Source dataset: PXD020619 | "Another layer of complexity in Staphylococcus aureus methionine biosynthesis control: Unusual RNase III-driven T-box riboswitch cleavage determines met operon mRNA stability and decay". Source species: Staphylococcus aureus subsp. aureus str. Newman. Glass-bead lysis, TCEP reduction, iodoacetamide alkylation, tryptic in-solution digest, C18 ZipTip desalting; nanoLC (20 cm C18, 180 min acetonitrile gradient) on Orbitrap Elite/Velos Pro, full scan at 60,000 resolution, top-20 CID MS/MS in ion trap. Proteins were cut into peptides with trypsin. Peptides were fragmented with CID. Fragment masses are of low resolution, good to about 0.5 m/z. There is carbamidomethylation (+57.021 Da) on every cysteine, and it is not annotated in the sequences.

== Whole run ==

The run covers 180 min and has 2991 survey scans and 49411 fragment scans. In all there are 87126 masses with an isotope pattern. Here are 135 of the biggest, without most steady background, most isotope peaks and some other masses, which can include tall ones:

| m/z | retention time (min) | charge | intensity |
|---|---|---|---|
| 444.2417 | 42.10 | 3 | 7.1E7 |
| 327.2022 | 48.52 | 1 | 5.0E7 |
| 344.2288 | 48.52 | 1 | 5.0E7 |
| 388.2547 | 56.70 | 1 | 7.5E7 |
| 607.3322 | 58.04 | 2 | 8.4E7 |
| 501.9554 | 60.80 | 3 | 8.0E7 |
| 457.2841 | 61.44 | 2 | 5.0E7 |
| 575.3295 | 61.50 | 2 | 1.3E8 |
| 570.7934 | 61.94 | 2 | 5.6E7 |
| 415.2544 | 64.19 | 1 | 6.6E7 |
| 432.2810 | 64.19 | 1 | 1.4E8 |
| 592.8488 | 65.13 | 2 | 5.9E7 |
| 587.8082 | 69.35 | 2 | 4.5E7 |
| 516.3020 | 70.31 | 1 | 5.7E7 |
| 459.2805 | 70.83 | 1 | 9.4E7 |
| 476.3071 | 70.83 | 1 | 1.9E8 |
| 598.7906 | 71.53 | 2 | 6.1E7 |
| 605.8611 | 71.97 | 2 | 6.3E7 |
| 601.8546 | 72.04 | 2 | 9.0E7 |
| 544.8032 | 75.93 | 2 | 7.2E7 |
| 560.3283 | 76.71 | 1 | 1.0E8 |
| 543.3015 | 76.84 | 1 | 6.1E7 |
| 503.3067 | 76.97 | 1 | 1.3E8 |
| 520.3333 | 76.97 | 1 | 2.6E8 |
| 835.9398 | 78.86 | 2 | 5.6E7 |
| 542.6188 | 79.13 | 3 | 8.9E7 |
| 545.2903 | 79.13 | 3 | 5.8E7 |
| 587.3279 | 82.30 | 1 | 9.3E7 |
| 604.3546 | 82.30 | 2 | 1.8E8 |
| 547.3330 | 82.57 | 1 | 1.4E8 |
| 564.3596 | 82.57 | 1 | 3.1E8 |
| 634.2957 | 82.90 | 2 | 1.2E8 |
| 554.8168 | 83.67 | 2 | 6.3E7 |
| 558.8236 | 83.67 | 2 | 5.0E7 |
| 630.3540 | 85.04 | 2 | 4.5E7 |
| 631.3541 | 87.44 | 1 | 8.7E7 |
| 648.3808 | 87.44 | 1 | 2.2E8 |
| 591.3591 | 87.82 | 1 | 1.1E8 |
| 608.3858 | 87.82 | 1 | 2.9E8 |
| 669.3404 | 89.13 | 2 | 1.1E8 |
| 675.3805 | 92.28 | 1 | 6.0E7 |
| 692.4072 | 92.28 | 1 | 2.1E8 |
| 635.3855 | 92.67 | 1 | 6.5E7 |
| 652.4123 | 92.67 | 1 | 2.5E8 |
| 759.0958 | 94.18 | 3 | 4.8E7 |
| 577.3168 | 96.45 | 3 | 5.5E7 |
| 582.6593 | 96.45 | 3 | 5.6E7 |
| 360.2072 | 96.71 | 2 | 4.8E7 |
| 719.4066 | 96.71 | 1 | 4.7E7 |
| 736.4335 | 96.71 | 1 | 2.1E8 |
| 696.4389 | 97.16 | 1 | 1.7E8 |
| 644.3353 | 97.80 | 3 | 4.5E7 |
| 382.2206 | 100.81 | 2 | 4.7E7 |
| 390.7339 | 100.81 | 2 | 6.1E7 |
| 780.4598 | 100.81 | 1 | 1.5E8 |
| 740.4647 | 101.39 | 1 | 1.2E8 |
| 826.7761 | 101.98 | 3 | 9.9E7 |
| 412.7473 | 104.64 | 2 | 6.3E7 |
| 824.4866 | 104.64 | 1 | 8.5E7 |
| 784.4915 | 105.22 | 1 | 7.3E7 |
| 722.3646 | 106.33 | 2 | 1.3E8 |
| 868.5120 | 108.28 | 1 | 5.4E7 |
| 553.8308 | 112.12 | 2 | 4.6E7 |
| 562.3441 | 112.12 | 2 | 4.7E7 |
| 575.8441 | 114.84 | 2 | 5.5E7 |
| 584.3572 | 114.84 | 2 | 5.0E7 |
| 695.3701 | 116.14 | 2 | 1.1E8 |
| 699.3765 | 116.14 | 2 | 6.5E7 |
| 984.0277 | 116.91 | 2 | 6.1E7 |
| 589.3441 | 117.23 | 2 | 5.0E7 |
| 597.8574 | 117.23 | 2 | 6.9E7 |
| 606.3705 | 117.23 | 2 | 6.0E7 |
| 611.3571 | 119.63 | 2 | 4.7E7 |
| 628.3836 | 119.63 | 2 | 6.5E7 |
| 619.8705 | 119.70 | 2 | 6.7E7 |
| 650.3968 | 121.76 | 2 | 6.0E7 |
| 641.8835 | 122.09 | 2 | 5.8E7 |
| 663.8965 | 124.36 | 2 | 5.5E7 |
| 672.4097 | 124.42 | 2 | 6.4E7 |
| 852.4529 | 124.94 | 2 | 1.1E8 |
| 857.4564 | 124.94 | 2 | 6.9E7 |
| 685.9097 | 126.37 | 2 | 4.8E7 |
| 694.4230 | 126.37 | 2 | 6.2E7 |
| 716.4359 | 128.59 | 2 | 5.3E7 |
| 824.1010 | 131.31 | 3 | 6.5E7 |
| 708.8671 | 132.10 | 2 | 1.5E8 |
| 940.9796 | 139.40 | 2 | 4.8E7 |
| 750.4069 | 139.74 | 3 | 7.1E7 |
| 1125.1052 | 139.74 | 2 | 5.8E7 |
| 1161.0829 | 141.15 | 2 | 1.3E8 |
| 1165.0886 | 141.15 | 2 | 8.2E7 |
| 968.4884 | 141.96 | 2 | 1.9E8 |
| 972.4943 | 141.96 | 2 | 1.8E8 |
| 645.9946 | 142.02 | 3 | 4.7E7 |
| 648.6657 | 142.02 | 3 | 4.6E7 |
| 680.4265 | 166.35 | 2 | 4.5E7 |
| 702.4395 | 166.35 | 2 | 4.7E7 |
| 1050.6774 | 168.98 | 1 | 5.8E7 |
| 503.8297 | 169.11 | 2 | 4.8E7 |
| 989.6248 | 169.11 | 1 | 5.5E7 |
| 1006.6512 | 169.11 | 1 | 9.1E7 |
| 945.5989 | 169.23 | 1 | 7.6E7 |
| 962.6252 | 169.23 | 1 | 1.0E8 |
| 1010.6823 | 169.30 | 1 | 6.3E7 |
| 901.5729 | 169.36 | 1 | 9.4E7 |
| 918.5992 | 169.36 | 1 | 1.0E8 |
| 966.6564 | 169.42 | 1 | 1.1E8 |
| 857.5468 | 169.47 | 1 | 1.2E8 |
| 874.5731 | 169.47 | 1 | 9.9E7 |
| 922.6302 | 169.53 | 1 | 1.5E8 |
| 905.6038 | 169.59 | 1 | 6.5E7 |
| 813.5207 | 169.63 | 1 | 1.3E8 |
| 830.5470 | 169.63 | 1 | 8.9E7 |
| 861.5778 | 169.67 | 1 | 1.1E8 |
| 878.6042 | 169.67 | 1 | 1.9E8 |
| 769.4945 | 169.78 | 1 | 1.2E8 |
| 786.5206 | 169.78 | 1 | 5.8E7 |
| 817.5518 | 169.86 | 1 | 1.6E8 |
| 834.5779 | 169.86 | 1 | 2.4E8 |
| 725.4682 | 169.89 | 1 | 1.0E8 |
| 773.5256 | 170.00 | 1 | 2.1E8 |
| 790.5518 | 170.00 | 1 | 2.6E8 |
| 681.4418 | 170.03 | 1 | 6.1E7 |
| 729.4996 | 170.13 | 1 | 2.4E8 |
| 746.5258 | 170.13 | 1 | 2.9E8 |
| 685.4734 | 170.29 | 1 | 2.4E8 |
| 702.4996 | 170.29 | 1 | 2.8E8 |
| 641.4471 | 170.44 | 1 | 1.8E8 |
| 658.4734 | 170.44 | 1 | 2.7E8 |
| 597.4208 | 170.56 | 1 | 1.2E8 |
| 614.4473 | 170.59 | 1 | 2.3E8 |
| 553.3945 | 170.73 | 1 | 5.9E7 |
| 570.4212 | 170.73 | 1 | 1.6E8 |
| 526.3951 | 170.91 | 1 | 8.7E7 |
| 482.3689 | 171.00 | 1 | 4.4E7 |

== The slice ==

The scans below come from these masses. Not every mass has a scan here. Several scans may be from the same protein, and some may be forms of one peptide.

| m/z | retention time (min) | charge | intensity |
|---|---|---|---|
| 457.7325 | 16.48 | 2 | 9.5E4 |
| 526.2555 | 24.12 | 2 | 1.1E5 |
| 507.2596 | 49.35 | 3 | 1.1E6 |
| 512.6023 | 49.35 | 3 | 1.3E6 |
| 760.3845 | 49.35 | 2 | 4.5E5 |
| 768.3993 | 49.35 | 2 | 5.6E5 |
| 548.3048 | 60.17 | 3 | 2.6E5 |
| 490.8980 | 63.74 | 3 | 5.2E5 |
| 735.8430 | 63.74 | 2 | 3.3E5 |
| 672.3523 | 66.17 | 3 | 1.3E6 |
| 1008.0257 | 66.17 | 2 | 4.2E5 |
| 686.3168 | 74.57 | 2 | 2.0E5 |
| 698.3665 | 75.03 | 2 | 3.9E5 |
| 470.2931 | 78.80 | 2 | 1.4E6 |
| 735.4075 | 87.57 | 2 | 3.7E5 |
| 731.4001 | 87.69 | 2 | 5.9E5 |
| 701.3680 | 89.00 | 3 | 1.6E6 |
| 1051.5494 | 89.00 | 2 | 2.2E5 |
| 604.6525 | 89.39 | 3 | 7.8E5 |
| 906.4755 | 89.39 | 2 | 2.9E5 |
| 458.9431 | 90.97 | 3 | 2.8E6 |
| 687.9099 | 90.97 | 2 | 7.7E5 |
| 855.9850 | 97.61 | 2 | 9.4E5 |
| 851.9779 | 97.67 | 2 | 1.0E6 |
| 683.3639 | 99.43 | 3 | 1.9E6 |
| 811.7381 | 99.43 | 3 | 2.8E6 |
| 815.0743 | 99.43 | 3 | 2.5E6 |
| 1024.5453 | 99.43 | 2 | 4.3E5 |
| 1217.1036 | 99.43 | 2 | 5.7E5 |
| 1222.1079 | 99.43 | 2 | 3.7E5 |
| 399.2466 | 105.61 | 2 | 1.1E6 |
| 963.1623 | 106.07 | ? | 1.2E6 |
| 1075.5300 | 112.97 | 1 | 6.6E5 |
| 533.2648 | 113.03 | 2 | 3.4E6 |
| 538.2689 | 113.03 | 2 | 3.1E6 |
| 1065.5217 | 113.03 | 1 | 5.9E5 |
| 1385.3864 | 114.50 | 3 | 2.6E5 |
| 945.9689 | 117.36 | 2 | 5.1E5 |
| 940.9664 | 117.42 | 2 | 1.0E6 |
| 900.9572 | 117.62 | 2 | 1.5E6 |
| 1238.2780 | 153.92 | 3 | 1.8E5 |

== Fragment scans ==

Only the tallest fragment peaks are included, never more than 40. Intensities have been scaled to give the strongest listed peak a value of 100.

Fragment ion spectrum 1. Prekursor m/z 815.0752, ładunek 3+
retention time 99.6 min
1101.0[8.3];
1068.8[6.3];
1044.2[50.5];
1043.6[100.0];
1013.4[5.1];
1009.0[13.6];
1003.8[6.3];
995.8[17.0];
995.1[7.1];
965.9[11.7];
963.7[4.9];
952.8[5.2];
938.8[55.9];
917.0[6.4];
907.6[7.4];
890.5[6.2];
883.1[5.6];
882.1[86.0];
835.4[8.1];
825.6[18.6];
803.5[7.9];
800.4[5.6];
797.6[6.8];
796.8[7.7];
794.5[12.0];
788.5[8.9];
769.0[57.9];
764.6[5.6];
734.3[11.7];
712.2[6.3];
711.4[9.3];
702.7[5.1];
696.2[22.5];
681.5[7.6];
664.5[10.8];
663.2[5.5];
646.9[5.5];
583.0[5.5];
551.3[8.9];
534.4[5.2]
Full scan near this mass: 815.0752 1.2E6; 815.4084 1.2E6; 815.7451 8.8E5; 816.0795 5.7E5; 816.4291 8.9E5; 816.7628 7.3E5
First choice: GDANPILLIDEDDVQAGHAASVGR(+10), near certain, 99%
Source protein: FeS assembly protein SufD (sufD, A0A0H3KFA1)
What each peak is: b6-NH3 = 551.3, y13++ = 646.9, b7 = 681.5, y20+++ = 696.2, y14++ = 711.4, y21+++ = 734.3, y8 = 764.6, y15++ = 769.0, b8 = 794.5, y16++ = 825.6, y9 = 835.4, y17++ = 882.1, b9-NH3 = 890.5, b9 = 907.6, y18++ = 938.8, y10 = 963.7, y19++ = 995.1, y20++ = 1043.6, y21++ = 1101.0

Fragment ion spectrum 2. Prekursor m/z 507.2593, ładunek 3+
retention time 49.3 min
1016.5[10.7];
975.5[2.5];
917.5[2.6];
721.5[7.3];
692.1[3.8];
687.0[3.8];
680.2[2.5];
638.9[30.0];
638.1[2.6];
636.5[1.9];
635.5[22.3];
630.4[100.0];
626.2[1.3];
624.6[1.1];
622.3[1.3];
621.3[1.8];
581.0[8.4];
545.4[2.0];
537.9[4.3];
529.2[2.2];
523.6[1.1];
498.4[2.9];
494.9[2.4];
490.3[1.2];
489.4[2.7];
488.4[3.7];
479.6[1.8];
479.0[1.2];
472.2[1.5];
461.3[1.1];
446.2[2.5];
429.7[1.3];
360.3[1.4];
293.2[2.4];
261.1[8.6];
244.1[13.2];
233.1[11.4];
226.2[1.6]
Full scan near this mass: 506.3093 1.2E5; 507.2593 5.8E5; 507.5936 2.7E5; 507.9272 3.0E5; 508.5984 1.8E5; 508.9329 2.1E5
First choice: FIVDKENEVSDPK, near certain, 99%
Source protein: Cell division protein FtsA (ftsA, P63764)
What each peak is: a2 = 233.1, y2 = 244.1, b2 = 261.1, y4 = 446.2, b8++ = 488.4, b9++ = 537.9, y5 = 545.4, y10++ = 581.0, y11++ = 630.4, b11++ = 638.9, y12++ = 687.0, y8 = 917.5, b8 = 975.5

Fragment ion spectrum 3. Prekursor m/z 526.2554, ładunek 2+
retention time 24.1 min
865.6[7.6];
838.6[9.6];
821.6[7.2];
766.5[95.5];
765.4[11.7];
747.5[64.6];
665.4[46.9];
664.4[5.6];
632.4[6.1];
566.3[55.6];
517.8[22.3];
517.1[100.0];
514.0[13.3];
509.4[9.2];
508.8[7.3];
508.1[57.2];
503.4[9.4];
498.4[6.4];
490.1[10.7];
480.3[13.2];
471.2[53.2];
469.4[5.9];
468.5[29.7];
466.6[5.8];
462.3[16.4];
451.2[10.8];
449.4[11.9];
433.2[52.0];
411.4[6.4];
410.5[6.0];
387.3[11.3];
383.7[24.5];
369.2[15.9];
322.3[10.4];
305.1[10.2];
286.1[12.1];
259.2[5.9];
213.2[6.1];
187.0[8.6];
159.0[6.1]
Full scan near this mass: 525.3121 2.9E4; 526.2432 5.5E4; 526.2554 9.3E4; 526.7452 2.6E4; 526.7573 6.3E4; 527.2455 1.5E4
First choice: DAVTVDEHR(+10), near certain, 99%
Source protein: FeS assembly protein SufD (sufD, A0A0H3KFA1)
What each peak is: a2 = 159.0, b2 = 187.0, b3 = 286.1, y2-NH3 = 305.1, y2 = 322.3, b4-H2O = 369.2, y6++ = 383.7, b4 = 387.3, y7++ = 433.2, y3 = 451.2, precursor-H2O++ = 517.1, y4 = 566.3, y5 = 665.4, y6 = 766.5, y7 = 865.6

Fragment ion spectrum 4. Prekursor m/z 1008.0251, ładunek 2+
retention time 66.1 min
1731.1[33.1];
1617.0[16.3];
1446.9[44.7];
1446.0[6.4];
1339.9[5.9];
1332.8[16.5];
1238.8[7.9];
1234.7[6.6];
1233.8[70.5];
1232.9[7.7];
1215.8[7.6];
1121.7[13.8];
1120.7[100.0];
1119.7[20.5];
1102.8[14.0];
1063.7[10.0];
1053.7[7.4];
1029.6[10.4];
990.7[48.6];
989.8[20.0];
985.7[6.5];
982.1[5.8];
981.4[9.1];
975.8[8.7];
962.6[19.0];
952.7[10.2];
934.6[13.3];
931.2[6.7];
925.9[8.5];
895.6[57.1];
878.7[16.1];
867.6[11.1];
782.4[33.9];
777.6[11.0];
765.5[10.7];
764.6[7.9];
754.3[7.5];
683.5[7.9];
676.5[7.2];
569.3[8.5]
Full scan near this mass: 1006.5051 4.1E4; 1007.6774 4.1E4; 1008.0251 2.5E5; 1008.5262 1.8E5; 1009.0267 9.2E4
First choice: FHNGINVIGTGQTYTSGIK(+8), near certain, 99%
Source protein: Cell division protein FtsA (ftsA, P63764)
What each peak is: b5 = 569.3, y6 = 676.5, b6 = 683.5, b7-H2O = 764.6, b7-NH3 = 765.5, y7 = 777.6, b7 = 782.4, a8 = 867.6, b8-NH3 = 878.7, b8 = 895.6, b18++ = 931.2, b9-H2O or y18++ = 934.6, b9 = 952.7, y9 = 962.6, b10 = 1053.7, y10 = 1063.7, y11-H2O = 1102.8, y11 = 1120.7, y11 isotope = 1121.7, y12-H2O = 1215.8, y12 = 1233.8, y12 isotope = 1234.7, b12 = 1238.8, y13 = 1332.8, b13 = 1339.9, y14 = 1446.9, y16 = 1617.0, y17 = 1731.1

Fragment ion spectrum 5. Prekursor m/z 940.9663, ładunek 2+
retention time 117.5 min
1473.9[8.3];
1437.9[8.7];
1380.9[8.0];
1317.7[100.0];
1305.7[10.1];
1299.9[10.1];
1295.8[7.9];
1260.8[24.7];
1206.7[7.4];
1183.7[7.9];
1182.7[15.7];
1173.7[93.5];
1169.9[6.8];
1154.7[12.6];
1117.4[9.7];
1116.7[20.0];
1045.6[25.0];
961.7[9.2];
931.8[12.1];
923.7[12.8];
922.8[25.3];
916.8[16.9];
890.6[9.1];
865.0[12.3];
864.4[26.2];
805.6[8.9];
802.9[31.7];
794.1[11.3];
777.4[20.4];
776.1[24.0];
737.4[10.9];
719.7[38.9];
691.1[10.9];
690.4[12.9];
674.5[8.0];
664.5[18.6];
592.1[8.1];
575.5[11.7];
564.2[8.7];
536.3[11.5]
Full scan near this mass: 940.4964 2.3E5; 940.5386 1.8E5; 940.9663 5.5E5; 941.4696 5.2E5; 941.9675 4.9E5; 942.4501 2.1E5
First choice: YLMGVGSPDALIECSIR, near certain, 99%
Source protein: Queuine tRNA-ribosyltransferase (tgt, A6QHI1)
What each peak is: a5 = 536.3, b5 = 564.2, y5 = 664.5, b7-H2O = 690.4, y14++ = 737.4, y6 = 777.4, y15-H2O++ = 794.1, y15++ = 802.9, b8 = 805.6, y7 = 890.6, y8 = 961.7, y10 = 1173.7, y11 = 1260.8, y12 = 1317.7, y14 = 1473.9

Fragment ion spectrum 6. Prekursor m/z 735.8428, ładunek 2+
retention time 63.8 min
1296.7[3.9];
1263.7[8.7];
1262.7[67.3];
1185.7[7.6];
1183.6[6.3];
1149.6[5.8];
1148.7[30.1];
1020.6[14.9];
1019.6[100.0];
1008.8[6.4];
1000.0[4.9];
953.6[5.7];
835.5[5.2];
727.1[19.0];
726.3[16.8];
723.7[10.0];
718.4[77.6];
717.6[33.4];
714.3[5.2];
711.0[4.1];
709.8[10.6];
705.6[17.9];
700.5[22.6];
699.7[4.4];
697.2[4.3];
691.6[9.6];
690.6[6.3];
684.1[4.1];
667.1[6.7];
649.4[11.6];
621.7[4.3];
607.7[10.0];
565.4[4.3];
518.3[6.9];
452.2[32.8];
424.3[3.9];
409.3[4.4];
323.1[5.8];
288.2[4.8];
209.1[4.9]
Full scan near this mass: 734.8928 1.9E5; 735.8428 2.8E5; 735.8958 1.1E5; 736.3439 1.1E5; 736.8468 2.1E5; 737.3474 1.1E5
First choice: AHNEPSWMTELR, near certain, 99%
Source protein: FeS assembly protein SufD (sufD, A0A0H3KFA1)
What each peak is: b2 = 209.1, y2 = 288.2, b3 = 323.1, y6-H2O++ = 409.3, a4 = 424.3, b4 = 452.2, y4 = 518.3, y5 = 649.4, y11-H2O++ = 691.6, y11++ = 700.5, precursor-H2O++ = 727.1, y6 = 835.5, b8 = 953.6, y8 = 1019.6, y8 isotope = 1020.6, y9 = 1148.7, y9 isotope = 1149.6, b10 = 1183.6, y10 = 1262.7, y10 isotope = 1263.7, b11 = 1296.7

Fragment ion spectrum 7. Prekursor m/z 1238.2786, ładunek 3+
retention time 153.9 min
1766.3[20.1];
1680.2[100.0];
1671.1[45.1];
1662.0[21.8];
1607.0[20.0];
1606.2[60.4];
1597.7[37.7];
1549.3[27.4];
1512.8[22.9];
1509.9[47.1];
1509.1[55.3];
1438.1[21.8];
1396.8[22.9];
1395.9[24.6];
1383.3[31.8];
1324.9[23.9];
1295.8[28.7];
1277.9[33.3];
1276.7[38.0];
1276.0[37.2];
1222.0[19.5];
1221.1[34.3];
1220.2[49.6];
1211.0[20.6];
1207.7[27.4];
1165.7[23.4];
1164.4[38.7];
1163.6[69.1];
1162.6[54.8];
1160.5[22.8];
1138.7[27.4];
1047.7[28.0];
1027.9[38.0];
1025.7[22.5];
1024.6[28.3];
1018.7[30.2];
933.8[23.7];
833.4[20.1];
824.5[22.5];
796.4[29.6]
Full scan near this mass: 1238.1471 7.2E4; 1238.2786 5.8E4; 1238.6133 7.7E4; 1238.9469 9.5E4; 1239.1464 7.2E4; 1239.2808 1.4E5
First choice: R(+10)GITEADASINWALGLMNEGSQIIDNTTNLFGDR(+10), very likely, 90%
Source protein: FeS assembly protein SufD (sufD, A0A0H3KFA1)
What each peak is: b8 = 824.5, y8 = 933.8, b10 = 1024.6, b10 isotope = 1025.7, y9 = 1047.7, b11 = 1138.7, y10 = 1162.6, b23-H2O++ = 1211.0, y11 or b24++ = 1276.0, b25-H2O++ or b12 = 1324.9, b13 = 1395.9, b13 isotope = 1396.8, b16-NH3 = 1662.0

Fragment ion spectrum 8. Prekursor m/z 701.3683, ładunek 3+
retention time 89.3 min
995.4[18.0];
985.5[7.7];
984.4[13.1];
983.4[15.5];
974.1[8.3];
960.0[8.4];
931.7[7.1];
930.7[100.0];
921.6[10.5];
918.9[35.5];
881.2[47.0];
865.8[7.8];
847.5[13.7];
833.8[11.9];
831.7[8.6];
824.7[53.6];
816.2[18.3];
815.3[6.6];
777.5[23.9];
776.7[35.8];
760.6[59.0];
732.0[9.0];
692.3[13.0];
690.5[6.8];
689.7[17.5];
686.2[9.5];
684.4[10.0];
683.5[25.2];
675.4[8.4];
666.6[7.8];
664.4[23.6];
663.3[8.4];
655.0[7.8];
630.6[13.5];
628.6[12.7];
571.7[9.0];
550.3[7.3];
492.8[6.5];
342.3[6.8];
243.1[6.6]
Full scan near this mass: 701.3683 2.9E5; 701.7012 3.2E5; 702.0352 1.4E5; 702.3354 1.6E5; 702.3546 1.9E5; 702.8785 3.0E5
First choice: HEGIIPAIESAHALSYVER(+10), near certain, 99%
Source protein: Tryptophan synthase beta chain (trpB, A6QGS4)
What each peak is: y8++ = 492.8, b5 = 550.3, b12++ = 628.6, b13-H2O++ = 655.0, y5 = 663.3, y6 = 776.7, y15-H2O++ = 824.7, b8 = 831.7, y15++ = 833.8, y7 = 847.5, y16-H2O++ = 881.2, y17++ = 918.9, b18++ = 960.0, y18-H2O++ = 974.1, y18++ = 983.4

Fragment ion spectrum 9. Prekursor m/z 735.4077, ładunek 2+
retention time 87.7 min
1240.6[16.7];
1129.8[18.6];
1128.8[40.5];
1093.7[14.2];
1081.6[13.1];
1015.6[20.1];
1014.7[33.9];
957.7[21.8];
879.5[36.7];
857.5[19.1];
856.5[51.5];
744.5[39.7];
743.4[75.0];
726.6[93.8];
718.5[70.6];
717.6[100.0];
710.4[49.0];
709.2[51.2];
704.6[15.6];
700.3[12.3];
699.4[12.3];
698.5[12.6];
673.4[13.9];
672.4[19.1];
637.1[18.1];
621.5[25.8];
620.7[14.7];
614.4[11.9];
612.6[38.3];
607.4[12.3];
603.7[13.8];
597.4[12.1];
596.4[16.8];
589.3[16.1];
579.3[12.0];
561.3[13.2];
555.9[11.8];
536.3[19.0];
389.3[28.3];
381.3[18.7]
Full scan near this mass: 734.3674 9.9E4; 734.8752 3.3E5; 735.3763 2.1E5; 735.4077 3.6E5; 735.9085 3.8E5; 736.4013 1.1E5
First choice: IDINGTLPTGVYAK(+8), near certain, 99%
Source protein: 3-isopropylmalate dehydratase large subunit (leuC, A6QIQ5)
What each peak is: y3 = 389.3, b6-H2O = 596.4, b6 = 614.4, y12++ = 621.5, precursor-H2O++ = 726.6, y7 = 743.4, y7 isotope = 744.5, y8 = 856.5, y8 isotope = 857.5, y9 = 957.7, y10 = 1014.7, y10 isotope = 1015.6, b11 = 1081.6, y11 = 1128.8, y11 isotope = 1129.8

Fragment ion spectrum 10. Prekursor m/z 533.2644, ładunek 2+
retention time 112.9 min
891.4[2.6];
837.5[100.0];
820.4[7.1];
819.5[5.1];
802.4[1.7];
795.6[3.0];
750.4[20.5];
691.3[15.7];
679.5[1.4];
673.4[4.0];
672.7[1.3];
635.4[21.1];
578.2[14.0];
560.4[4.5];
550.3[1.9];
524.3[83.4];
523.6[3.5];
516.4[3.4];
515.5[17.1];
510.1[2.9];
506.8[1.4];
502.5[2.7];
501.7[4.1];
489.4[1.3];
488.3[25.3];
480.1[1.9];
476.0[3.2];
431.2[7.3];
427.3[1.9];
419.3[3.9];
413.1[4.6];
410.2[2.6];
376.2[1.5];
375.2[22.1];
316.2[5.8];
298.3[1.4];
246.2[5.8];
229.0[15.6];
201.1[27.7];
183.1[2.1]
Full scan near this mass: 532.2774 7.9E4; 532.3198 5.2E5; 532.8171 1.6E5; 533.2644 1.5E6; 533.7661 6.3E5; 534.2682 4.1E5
First choice: DLSDFIEAR, near certain, 99%
Source protein: Cell division protein FtsA (ftsA, P63764)
What each peak is: a2 = 201.1, b2 = 229.0, y2 = 246.2, b3 = 316.2, y3 = 375.2, y3 isotope = 376.2, y7-H2O++ = 410.2, b4-H2O = 413.1, y7++ = 419.3, b4 = 431.2, y8++ = 476.0, y4 = 488.3, y4 isotope = 489.4, precursor-H2O++ = 524.3, b5-H2O = 560.4, b5 = 578.2, y5 = 635.4, b6-H2O = 673.4, b6 = 691.3, y6 = 750.4, b7-H2O = 802.4, y7-H2O = 819.5, y7 = 837.5, b8 = 891.4

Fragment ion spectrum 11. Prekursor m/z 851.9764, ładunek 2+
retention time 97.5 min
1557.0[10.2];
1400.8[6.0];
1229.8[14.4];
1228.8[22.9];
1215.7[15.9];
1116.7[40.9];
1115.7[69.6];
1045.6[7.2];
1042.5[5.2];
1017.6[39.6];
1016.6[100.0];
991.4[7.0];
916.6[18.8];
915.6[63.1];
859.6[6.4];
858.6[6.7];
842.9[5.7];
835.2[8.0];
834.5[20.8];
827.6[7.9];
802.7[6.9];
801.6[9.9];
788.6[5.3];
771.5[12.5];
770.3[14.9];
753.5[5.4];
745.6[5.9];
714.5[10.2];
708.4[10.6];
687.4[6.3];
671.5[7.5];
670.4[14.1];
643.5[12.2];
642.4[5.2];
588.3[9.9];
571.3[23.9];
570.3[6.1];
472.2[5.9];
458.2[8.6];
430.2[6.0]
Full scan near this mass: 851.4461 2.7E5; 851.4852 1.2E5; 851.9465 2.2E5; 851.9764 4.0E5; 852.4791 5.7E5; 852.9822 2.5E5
First choice: VNGGFIVTGGSANLLGVK, near certain, 99%
Source protein: Cell division protein FtsA (ftsA, P63764)
What each peak is: b5-NH3 = 458.2, b6-H2O = 570.3, b6-NH3 = 571.3, b6 = 588.3, y6 = 643.5, b7-NH3 = 670.4, b7-NH3 isotope = 671.5, b7 = 687.4, y15-H2O++ or y15-NH3++ = 708.4, y7 = 714.5, y16++ = 745.6, b8 = 788.6, y8 = 801.6, precursor-H2O++ = 842.9, y9 = 858.6, y10 = 915.6, y10 isotope = 916.6, y11 = 1016.6, y11 isotope = 1017.6, b12-H2O = 1042.5, y12 = 1115.7, y12 isotope = 1116.7, y13 = 1228.8, y13 isotope = 1229.8, b15 = 1400.8, b17 = 1557.0

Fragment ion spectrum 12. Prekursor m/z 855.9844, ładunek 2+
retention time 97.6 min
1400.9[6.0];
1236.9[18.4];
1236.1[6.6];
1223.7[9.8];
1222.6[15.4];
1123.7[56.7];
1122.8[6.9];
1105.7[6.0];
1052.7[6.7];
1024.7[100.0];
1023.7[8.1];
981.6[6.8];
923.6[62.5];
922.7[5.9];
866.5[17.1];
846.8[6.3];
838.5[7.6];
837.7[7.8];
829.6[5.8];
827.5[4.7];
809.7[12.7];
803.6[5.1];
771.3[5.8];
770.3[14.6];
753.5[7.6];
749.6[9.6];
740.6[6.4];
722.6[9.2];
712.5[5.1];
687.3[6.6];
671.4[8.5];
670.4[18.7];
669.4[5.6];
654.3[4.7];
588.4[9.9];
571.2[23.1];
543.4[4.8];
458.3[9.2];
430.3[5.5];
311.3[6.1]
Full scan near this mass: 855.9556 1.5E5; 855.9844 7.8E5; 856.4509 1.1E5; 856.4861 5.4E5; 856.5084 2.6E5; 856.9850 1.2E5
Against scan 11, this peptide measures about 8.02 Da heavier. The peaks in common include scan 11's b6, b7 and b15. Shifted by that mass: that scan's y7 to 722.6, y8 to 809.7, y9 to 866.5, y10 to 923.6, y11 to 1024.7.
First choice: VNGGFIVTGGSANLLGVK(+8), near certain, 99%
Source protein: Cell division protein FtsA (ftsA, P63764)
What each peak is: b5-NH3 = 458.3, b6-NH3 = 571.2, b6 = 588.4, b7-H2O = 669.4, b7-NH3 = 670.4, b7-NH3 isotope = 671.4, b7 = 687.3, y7 = 722.6, y16-H2O++ = 740.6, y16++ = 749.6, b8-H2O = 770.3, y8 = 809.7, b9-H2O = 827.5, y9 = 866.5, y10 = 923.6, y11 = 1024.7, y12-H2O = 1105.7, y12 = 1123.7, y13 = 1236.9, b15 = 1400.9

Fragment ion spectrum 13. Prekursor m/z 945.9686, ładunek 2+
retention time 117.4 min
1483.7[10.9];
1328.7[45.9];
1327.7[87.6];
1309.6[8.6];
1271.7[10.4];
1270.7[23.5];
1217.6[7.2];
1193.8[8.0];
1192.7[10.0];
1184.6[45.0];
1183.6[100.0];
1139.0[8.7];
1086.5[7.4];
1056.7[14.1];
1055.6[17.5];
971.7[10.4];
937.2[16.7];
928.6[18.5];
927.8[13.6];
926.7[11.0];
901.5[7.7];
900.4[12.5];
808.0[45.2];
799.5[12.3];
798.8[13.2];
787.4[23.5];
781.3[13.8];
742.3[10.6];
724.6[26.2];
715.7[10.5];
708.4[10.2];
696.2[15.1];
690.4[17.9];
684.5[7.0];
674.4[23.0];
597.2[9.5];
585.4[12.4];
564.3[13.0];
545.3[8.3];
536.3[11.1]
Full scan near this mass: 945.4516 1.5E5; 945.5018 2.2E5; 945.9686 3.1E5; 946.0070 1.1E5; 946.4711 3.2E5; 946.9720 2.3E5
Relative to scan 5, the neutral mass is about 10.00 Da heavier. Recurring here: scan 5's b5. Moved by the same mass: that scan's y5 to 674.4, y6 to 787.4, y7 to 900.4, y10 to 1183.6, y11 to 1270.7.
First choice: YLMGVGSPDALIECSIR(+10), near certain, 99%
Source protein: Queuine tRNA-ribosyltransferase (tgt, A6QHI1)
What each peak is: a5 = 536.3, y4 = 545.3, b5 = 564.3, y5 = 674.4, b7-H2O = 690.4, b7 = 708.4, y14++ = 742.3, y6 = 787.4, y15++ = 808.0, y7 = 900.4, y7 isotope = 901.5, precursor-H2O++ = 937.2, y10 = 1183.6, y10 isotope = 1184.6, b12 = 1217.6, y11 = 1270.7, y11 isotope = 1271.7, y12-H2O = 1309.6, y12 = 1327.7, y12 isotope = 1328.7, y14 = 1483.7

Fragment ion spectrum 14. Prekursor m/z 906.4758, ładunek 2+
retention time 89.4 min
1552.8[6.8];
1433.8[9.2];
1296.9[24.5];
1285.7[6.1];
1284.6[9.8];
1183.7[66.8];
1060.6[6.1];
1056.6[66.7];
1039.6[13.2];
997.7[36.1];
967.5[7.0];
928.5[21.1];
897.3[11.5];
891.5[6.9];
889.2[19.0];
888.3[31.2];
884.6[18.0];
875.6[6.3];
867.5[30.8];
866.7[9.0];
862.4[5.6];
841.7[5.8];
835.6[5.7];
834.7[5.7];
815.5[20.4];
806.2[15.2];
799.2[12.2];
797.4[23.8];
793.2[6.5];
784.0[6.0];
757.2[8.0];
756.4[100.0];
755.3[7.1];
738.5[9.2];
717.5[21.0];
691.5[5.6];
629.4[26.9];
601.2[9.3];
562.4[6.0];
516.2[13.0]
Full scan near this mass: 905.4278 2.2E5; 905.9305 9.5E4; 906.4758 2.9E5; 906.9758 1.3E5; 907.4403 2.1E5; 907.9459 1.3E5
First choice: NTYHLWLQPGNDIIK, near certain, 99%
Source protein: Queuine tRNA-ribosyltransferase (tgt, A6QHI1)
What each peak is: b4 = 516.2, a5 = 601.2, b5 = 629.4, y12++ = 717.5, y7-H2O = 738.5, y7 = 756.4, y7 isotope = 757.2, b6-H2O = 797.4, y13++ = 799.2, b6 = 815.5, y8-NH3 = 867.5, y8 = 884.6, precursor-H2O++ = 897.3, b7 = 928.5, y9 = 997.7, b8-NH3 = 1039.6, b8 = 1056.6, y10 = 1183.7, y11 = 1296.9, y12 = 1433.8, b13 = 1552.8

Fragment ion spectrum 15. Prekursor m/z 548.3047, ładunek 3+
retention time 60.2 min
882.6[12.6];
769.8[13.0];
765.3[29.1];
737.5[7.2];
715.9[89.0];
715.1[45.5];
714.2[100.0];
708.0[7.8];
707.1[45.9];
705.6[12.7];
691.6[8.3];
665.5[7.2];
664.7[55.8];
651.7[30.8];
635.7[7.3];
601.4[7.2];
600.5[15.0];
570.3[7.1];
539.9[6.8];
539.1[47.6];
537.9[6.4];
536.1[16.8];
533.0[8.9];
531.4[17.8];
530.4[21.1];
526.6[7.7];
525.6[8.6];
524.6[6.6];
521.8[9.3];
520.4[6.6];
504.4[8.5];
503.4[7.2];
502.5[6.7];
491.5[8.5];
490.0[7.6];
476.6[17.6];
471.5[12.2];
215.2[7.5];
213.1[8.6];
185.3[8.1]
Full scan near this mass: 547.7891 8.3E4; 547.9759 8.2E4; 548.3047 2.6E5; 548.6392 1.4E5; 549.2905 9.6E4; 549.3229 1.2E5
First choice: IVQYGK(+8)ETDGYILK(+8), toss-up, 50%
Source protein: FeS assembly protein SufD (sufD, A0A0H3KFA1), if the peptide is right
What each peak is: b2 = 213.1, b4 = 504.4, b9++ = 521.8, y10++ = 570.3, y11++ = 651.7, y12++ = 715.9, y13++ = 765.3

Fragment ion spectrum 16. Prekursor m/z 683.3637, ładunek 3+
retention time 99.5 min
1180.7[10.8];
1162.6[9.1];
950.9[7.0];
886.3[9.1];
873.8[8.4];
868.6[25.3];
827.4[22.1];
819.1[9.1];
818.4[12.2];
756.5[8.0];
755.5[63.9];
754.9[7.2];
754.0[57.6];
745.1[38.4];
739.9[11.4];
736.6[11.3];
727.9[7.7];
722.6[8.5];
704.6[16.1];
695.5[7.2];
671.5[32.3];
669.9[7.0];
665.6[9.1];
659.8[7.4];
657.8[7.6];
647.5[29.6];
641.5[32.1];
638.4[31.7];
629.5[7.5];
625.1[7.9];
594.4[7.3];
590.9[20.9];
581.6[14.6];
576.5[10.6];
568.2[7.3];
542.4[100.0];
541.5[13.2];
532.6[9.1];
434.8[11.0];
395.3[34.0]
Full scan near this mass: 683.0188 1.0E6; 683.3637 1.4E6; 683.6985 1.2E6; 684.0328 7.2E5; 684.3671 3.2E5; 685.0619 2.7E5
First choice: EK(+8)NDVQETEVINVFPIR(+10), near certain, 99%
Source protein: Cell division protein FtsA (ftsA, P63764)
What each peak is: y3 = 395.3, y7++ = 434.8, b9-H2O++ = 532.6, b9++ = 541.5, y4 = 542.4, b10++ = 590.9, b5 = 594.4, b11-H2O++ = 638.4, y5 = 641.5, b11++ = 647.5, b12-H2O++ = 695.5, b12++ = 704.6, b6 = 722.6, y12++ = 727.9, b13-H2O++ = 745.1, b13++ = 754.0, y6 = 755.5, y6 isotope = 756.5, b14-H2O++ = 818.4, b14++ = 827.4, y7 = 868.6, b10-H2O = 1162.6, b10 or y10-NH3 = 1180.7

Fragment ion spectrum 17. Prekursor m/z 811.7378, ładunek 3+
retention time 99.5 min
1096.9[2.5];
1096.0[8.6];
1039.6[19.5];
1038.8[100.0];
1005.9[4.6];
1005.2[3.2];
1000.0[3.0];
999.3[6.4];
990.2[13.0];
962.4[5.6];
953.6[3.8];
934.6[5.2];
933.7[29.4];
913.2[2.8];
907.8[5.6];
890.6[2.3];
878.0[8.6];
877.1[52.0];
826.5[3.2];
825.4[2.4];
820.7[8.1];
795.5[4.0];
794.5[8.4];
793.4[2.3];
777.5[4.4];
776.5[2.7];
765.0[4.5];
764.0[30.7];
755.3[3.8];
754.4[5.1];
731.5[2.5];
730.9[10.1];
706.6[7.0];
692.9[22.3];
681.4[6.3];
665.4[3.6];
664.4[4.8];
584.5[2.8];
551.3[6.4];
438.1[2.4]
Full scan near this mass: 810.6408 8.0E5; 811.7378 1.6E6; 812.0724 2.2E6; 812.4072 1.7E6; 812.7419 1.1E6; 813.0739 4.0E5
Relative to scan 1, the neutral mass is about 10.01 Da lighter. Shared peaks include that scan's b7 and b8. Moved by the same mass, divided by the ion's charge: that scan's y8 to 754.4, y9 to 825.4, y10 to 953.6, y14++ to 706.6, y15++ to 764.0.
First choice: GDANPILLIDEDDVQAGHAASVGR, near certain, 99%
Source protein: FeS assembly protein SufD (sufD, A0A0H3KFA1)
What each peak is: b6-NH3 = 551.3, y12++ = 584.5, b7-NH3 = 664.4, b7 = 681.4, y20+++ = 692.9, y14++ = 706.6, y21+++ = 730.9, y8 = 754.4, y15++ = 764.0, b8-H2O = 776.5, b8-NH3 = 777.5, b8 = 794.5, b8 isotope = 795.5, y16++ = 820.7, y9 = 825.4, y17++ = 877.1, b9-NH3 = 890.6, y18++ = 933.7, y10 = 953.6, y19++ = 990.2, y20++ = 1038.8, y21++ = 1096.0

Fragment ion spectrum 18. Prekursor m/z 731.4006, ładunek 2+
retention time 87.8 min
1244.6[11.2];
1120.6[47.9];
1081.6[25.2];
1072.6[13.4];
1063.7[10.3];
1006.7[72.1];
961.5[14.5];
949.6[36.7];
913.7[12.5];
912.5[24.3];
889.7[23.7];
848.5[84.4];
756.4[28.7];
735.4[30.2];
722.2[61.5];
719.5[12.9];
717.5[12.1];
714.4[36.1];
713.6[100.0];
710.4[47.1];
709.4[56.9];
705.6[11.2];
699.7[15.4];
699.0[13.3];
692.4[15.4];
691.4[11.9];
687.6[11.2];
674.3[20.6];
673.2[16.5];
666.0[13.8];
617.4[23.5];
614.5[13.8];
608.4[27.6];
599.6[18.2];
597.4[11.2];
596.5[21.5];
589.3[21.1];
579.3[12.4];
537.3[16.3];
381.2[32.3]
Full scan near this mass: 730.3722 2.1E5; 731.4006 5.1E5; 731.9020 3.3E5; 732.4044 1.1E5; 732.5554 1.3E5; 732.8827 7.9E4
Compared with scan 9, the neutral mass is about 8.01 Da lighter. Shared peaks include scan 9's b6 and b11. Moved by the same mass: that scan's y3 to 381.2, y7 to 735.4, y8 to 848.5, y9 to 949.6, y10 to 1006.7.
First choice: IDINGTLPTGVYAK, near certain, 99%
Source protein: 3-isopropylmalate dehydratase large subunit (leuC, A6QIQ5)
What each peak is: y3 = 381.2, y5 = 537.3, b6-H2O = 596.5, b6 = 614.5, y12++ = 617.4, y13-H2O++ = 666.0, b7-H2O = 709.4, precursor-H2O++ = 722.2, y7 = 735.4, y8 = 848.5, y9 = 949.6, y10 = 1006.7, b11 = 1081.6, y11 = 1120.6, b12 = 1244.6

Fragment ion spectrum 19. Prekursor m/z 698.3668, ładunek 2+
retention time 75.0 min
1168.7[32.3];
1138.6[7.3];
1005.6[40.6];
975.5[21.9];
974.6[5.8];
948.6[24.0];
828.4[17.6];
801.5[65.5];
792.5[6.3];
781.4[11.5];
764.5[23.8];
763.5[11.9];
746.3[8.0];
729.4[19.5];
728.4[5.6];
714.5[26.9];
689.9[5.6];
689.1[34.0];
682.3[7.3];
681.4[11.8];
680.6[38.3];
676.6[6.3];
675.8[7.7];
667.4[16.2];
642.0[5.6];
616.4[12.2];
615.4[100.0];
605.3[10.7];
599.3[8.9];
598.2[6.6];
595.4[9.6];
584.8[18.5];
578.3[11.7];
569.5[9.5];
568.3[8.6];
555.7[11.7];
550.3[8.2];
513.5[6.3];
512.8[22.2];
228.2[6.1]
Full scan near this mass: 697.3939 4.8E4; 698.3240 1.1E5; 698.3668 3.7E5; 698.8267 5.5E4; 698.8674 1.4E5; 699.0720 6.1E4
First choice: LNYGFSVPNSAVK, near certain, 99%
Source protein: Clumping factor A (clfA, Q53653)
What each peak is: b5-NH3 = 578.3, y11++ = 584.8, b5 = 595.4, y6 = 615.4, y6 isotope = 616.4, y12++ = 642.0, precursor-H2O++ = 689.1, y7 = 714.5, b7-H2O = 763.5, b7 = 781.4, y8 = 801.5, y9 = 948.6, b9-H2O = 974.6, b9-NH3 = 975.5, y10 = 1005.6, y11 = 1168.7

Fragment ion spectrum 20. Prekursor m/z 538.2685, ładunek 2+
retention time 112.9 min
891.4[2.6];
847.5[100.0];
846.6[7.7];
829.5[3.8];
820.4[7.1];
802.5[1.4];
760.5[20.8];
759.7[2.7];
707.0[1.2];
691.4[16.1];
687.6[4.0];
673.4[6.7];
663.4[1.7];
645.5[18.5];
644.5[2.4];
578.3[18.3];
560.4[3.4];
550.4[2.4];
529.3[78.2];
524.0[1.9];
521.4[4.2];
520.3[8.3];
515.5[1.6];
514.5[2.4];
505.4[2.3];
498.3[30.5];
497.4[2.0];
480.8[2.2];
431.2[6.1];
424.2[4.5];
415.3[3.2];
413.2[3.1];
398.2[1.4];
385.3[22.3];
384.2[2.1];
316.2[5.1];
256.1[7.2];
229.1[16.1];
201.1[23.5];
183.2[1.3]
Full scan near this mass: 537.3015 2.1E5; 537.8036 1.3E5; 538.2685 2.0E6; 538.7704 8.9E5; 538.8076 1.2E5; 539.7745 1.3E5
Compared with scan 10, the neutral mass is about 10.01 Da heavier. Shared peaks include that scan's b2, b3, b4, b5, b6 and b8. Shifted by that mass: scan 10's y2 to 256.1, y3 to 385.3, y4 to 498.3, y5 to 645.5, y6 to 760.5.
First choice: DLSDFIEAR(+10), near certain, 99%
Source protein: Cell division protein FtsA (ftsA, P63764)
What each peak is: a2 = 201.1, b2 = 229.1, y2 = 256.1, b3 = 316.2, y3 = 385.3, b4-H2O = 413.2, y7-H2O++ = 415.3, y7++ = 424.2, b4 = 431.2, y8++ = 480.8, y4 = 498.3, precursor-H2O++ = 529.3, b5-H2O = 560.4, b5 = 578.3, y5 = 645.5, b6-H2O = 673.4, b6 = 691.4, y6 = 760.5, b7-H2O = 802.5, b7 = 820.4, y7-H2O = 829.5, y7 = 847.5, b8 = 891.4

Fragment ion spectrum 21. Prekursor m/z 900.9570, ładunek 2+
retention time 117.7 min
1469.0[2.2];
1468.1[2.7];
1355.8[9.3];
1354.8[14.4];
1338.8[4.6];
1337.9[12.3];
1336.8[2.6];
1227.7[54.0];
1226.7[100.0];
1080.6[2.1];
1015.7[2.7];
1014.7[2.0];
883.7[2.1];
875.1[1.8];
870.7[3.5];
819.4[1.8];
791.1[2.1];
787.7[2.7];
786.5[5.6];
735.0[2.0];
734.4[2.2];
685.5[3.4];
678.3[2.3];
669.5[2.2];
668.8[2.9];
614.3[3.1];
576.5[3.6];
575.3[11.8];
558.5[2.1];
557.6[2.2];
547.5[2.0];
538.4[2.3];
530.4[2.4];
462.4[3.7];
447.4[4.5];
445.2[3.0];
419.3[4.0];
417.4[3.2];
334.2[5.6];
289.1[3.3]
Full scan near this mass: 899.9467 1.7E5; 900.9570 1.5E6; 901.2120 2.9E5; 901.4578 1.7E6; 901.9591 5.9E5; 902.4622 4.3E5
First choice: YGIIQPDDITFEYVK, near certain, 99%
Source protein: 3-isopropylmalate dehydratase large subunit (leuC, A6QIQ5)
What each peak is: b3 = 334.2, a4 = 419.3, b4 = 447.4, y4 = 538.4, a5 = 547.5, b5 = 575.3, b5 isotope = 576.5, y5 = 685.5, y12++ = 734.4, y6 = 786.5, y6 isotope = 787.7, y13++ = 791.1, y8 = 1014.7, b9 = 1015.7, y10 = 1226.7, y10 isotope = 1227.7, y11-H2O = 1336.8, y11-NH3 = 1337.9, y11-NH3 isotope = 1338.8, y11 = 1354.8, y11 isotope = 1355.8

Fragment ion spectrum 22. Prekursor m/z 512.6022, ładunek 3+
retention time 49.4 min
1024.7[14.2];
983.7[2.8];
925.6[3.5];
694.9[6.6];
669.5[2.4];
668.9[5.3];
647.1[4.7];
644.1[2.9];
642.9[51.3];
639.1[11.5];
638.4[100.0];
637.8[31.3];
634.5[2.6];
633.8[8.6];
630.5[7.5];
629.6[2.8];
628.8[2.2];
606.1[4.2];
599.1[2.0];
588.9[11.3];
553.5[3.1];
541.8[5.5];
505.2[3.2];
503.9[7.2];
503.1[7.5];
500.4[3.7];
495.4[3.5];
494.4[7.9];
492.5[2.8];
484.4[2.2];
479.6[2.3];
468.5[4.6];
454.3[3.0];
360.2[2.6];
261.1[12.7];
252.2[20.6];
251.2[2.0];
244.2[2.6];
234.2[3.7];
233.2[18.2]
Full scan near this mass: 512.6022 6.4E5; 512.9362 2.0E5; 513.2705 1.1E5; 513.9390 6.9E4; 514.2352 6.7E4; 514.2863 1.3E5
Compared with scan 2, the neutral mass is about 16.03 Da heavier. Recurring here: that scan's b2. Moved by the same mass, divided by the ion's charge: that scan's y10++ to 588.9, y11++ to 638.4, y12++ to 694.9.
First choice: FIVDK(+8)ENEVSDPK(+8), near certain, 99%
Source protein: Cell division protein FtsA (ftsA, P63764)
What each peak is: a2 = 233.2, y2 = 252.2, b2 = 261.1, b3 = 360.2, b8++ = 492.5, b9++ = 541.8, y5 = 553.5, y10++ = 588.9, b11-H2O++ = 633.8, y11++ = 638.4, b11++ = 642.9, y12++ = 694.9, y8 = 925.6

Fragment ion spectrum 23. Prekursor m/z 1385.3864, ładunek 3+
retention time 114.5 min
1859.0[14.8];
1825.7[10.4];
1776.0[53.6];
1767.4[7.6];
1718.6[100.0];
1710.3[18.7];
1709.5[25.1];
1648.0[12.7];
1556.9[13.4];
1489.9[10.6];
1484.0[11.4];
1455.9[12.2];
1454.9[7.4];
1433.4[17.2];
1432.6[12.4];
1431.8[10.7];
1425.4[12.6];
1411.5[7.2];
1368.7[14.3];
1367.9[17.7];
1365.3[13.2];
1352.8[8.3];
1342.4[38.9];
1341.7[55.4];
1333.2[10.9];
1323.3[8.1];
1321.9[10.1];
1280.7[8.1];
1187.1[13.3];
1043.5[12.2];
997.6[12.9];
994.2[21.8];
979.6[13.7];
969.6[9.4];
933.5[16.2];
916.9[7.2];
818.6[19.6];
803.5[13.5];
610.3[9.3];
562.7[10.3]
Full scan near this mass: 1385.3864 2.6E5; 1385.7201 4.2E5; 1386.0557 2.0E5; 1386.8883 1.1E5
First choice: QTIYVNPSGDNVIAPVLTGNLKPNTDSNALIDQQNTSIK as its M+1 isotope, toss-up, 45%; QTIYVNPSGDNVIAPVLTGN(deam)LKPNTDSNALIDQQNTSIK, long shot, 25%; QTIYVNPSGDNVIAPVLTGNLKPN(deam)TDSNALIDQQNTSIK, long shot, 5%; QTIYVNPSGDNVIAPVLTGNLKPNTDSN(deam)ALIDQQNTSIK, long shot, 5%
A deamidated peptide is hard to tell from a heavier isotope of the unmodified one.
Source protein: Clumping factor A (clfA, Q53653)
What each peak is (first sequence): y5 = 562.7, y7 = 818.6, y8 = 933.5, y18++ = 994.2, y22++ = 1187.1, y25++ = 1341.7, y38+++ = 1342.4, b26-H2O++ = 1352.8, y26-H2O++ = 1367.9, y13 = 1431.8, y27++ = 1433.4, b14-H2O = 1454.9, b14-NH3 = 1455.9, y15 = 1648.0, y17 = 1859.0

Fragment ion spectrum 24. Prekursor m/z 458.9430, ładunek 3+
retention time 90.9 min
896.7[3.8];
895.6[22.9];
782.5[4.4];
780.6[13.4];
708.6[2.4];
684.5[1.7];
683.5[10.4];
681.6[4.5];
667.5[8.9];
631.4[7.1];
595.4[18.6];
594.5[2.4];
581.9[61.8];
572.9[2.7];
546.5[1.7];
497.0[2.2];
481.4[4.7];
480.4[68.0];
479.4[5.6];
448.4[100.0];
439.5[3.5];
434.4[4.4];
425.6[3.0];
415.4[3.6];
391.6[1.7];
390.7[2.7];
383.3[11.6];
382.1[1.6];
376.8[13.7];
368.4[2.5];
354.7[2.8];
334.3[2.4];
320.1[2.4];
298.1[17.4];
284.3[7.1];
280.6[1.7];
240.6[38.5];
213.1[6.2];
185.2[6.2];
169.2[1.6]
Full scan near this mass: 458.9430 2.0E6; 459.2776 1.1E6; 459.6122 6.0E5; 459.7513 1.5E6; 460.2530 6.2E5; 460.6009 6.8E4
First choice: LVIHGFLDPVVR(+10), near certain, 99%
Source protein: FeS assembly protein SufD (sufD, A0A0H3KFA1)
What each peak is: y4++ = 240.6, y2 = 284.3, y5++ = 298.1, b6++ = 334.3, y3 = 383.3, b7++ = 390.7, b8-H2O++ = 439.5, b8++ = 448.4, y4 = 480.4, y4 isotope = 481.4, b9++ = 497.0, y10-H2O++ = 572.9, y10++ = 581.9, y5 = 595.4, y11++ = 631.4, b6 = 667.5, y6 = 708.6, b7 = 780.6, b8 = 895.6, b8 isotope = 896.7

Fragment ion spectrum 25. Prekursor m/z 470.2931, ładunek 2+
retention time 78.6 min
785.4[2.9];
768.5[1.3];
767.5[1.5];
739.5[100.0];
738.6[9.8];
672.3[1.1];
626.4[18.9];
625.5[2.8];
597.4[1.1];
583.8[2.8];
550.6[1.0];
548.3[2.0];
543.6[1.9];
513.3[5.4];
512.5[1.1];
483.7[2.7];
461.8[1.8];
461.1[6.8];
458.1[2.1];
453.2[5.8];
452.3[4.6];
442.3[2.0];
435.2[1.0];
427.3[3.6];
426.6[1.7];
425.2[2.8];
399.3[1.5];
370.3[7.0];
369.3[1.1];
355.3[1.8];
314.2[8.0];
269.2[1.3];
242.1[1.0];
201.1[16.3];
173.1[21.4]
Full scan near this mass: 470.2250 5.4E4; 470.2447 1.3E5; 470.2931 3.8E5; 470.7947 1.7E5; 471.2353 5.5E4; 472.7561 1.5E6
First choice: SILINMIK(+8), near certain, 99%
Source protein: Cell division protein FtsA (ftsA, P63764)
What each peak is: a2 = 173.1, b2 = 201.1, b3 = 314.2, y6++ = 370.3, b4 = 427.3, y5 = 626.4, y6 = 739.5, b7 = 785.4

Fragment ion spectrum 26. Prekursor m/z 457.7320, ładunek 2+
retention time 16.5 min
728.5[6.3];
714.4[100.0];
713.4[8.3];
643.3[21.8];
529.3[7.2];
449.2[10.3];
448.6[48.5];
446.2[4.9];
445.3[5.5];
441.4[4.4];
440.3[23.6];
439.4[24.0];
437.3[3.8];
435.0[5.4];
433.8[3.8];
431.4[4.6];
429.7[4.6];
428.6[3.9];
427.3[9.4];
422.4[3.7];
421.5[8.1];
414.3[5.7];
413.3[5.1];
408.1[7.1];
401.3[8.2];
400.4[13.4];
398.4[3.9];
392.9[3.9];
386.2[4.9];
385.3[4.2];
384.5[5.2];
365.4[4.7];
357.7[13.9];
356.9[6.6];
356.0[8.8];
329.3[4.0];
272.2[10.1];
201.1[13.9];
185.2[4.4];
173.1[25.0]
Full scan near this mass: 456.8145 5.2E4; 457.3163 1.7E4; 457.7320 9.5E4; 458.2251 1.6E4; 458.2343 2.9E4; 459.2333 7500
First choice: SIANQESR(+10), near certain, 99%
Source protein: FeS assembly protein SufD (sufD, A0A0H3KFA1)
What each peak is: a2 = 173.1, y1 = 185.2, b2 = 201.1, y2 or b3 = 272.2, y6++ = 357.7, b4 = 386.2, y3 = 401.3, y7++ = 414.3, precursor-H2O++ = 448.6, y4 = 529.3, y5 or b6 = 643.3, b7-NH3 = 713.4, y6 = 714.4

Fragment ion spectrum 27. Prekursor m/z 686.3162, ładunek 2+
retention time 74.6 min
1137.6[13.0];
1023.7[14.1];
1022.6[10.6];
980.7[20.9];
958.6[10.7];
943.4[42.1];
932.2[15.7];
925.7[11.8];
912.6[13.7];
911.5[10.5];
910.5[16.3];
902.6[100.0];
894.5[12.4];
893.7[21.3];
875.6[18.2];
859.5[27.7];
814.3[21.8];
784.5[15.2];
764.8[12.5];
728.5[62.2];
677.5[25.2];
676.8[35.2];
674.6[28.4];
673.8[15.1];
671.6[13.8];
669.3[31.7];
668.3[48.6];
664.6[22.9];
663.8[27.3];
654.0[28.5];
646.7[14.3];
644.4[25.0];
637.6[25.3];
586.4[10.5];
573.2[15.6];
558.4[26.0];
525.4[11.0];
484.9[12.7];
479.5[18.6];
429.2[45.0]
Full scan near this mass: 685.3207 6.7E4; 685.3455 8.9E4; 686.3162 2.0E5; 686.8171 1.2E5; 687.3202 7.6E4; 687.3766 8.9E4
First choice: AYDYMGLEPGQK, near certain, 99%
Source protein: 3-isopropylmalate dehydratase large subunit (leuC, A6QIQ5)
What each peak is: y4 = 429.2, y5 = 558.4, b5 = 644.4, precursor-H2O++ = 676.8, y7 = 728.5, b7 = 814.3, y8 = 859.5, b8 = 943.4, y9 = 1022.6, y10 = 1137.6

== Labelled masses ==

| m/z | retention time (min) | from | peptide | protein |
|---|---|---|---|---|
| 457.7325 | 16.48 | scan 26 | SIANQESR(+10) | sufD |
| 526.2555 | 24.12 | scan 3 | DAVTVDEHR(+10) | sufD |
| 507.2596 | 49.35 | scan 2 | FIVDKENEVSDPK | ftsA |
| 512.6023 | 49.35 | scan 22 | FIVDK(+8)ENEVSDPK(+8) | ftsA |
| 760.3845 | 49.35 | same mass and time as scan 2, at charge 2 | FIVDKENEVSDPK | ftsA |
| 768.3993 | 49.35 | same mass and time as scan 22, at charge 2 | FIVDK(+8)ENEVSDPK(+8) | ftsA |
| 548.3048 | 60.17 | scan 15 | IVQYGK(+8)ETDGYILK(+8) (only a guess) | sufD, if the peptide is right |
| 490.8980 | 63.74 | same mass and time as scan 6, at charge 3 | AHNEPSWMTELR | sufD |
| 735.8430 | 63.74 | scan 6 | AHNEPSWMTELR | sufD |
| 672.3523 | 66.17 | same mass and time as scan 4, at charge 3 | FHNGINVIGTGQTYTSGIK(+8) | ftsA |
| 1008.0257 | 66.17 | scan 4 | FHNGINVIGTGQTYTSGIK(+8) | ftsA |
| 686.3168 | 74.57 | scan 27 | AYDYMGLEPGQK | leuC |
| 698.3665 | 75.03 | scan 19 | LNYGFSVPNSAVK | clfA |
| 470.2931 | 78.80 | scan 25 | SILINMIK(+8) | ftsA |
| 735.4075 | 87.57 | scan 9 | IDINGTLPTGVYAK(+8) | leuC |
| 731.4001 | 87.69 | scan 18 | IDINGTLPTGVYAK | leuC |
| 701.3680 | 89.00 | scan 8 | HEGIIPAIESAHALSYVER(+10) | trpB |
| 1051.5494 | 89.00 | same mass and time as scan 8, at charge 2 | HEGIIPAIESAHALSYVER(+10) | trpB |
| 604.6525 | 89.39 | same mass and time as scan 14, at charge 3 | NTYHLWLQPGNDIIK | tgt |
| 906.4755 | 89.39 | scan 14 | NTYHLWLQPGNDIIK | tgt |
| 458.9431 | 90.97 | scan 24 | LVIHGFLDPVVR(+10) | sufD |
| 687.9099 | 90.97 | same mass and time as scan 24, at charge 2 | LVIHGFLDPVVR(+10) | sufD |
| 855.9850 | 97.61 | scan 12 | VNGGFIVTGGSANLLGVK(+8) | ftsA |
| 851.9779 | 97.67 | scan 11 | VNGGFIVTGGSANLLGVK | ftsA |
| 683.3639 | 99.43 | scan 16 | EK(+8)NDVQETEVINVFPIR(+10) | ftsA |
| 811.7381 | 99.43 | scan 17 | GDANPILLIDEDDVQAGHAASVGR | sufD |
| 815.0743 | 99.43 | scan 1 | GDANPILLIDEDDVQAGHAASVGR(+10) | sufD |
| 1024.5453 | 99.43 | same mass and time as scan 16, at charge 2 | EK(+8)NDVQETEVINVFPIR(+10) | ftsA |
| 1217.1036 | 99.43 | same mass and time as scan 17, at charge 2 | GDANPILLIDEDDVQAGHAASVGR | sufD |
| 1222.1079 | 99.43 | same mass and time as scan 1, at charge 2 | GDANPILLIDEDDVQAGHAASVGR(+10) | sufD |
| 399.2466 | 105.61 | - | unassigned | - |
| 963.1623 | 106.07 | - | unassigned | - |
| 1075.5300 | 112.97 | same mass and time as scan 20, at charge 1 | DLSDFIEAR(+10) | ftsA |
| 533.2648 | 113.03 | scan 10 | DLSDFIEAR | ftsA |
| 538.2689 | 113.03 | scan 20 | DLSDFIEAR(+10) | ftsA |
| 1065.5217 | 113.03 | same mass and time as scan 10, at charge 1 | DLSDFIEAR | ftsA |
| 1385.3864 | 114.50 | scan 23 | QTIYVNPSGDNVIAPVLTGNLKPNTDSNALIDQQNTSIK as its M+1 isotope (uncertain) | clfA |
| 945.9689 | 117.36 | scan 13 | YLMGVGSPDALIECSIR(+10) | tgt |
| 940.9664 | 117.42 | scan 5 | YLMGVGSPDALIECSIR | tgt |
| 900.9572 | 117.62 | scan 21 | YGIIQPDDITFEYVK | leuC |
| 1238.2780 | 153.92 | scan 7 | R(+10)GITEADASINWALGLMNEGSQIIDNTTNLFGDR(+10) | sufD |

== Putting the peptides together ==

- Scans 1, 3, 6, 7, 17, 24 and 26: 6 peptides of FeS assembly protein SufD (sufD, A0A0H3KFA1). These scans cover residues 19-30, 135-143, 247-280, 341-348, 358-381 and 403-414 of its 435 residues. Scan 15 may belong here too.
- Scans 2, 4, 10, 11, 12, 16, 20, 22 and 25: 6 peptides of Cell division protein FtsA (ftsA, P63764). These scans cover residues 24-42, 114-143, 163-170, 288-296 and 316-333 of its 470 residues.
- Scans 5, 13 and 14: 2 peptides of Queuine tRNA-ribosyltransferase (tgt, A6QHI1). These scans cover residues 62-76 and 246-262 of its 379 residues.
- Scans 9, 18, 21 and 27: 3 peptides of 3-isopropylmalate dehydratase large subunit (leuC, A6QIQ5). These scans cover residues 167-180, 229-243 and 311-322 of its 456 residues.
- Scans 19 and 23: 2 peptides of Clumping factor A (clfA, Q53653). These scans cover residues 259-271 and 396-434 of its 933 residues.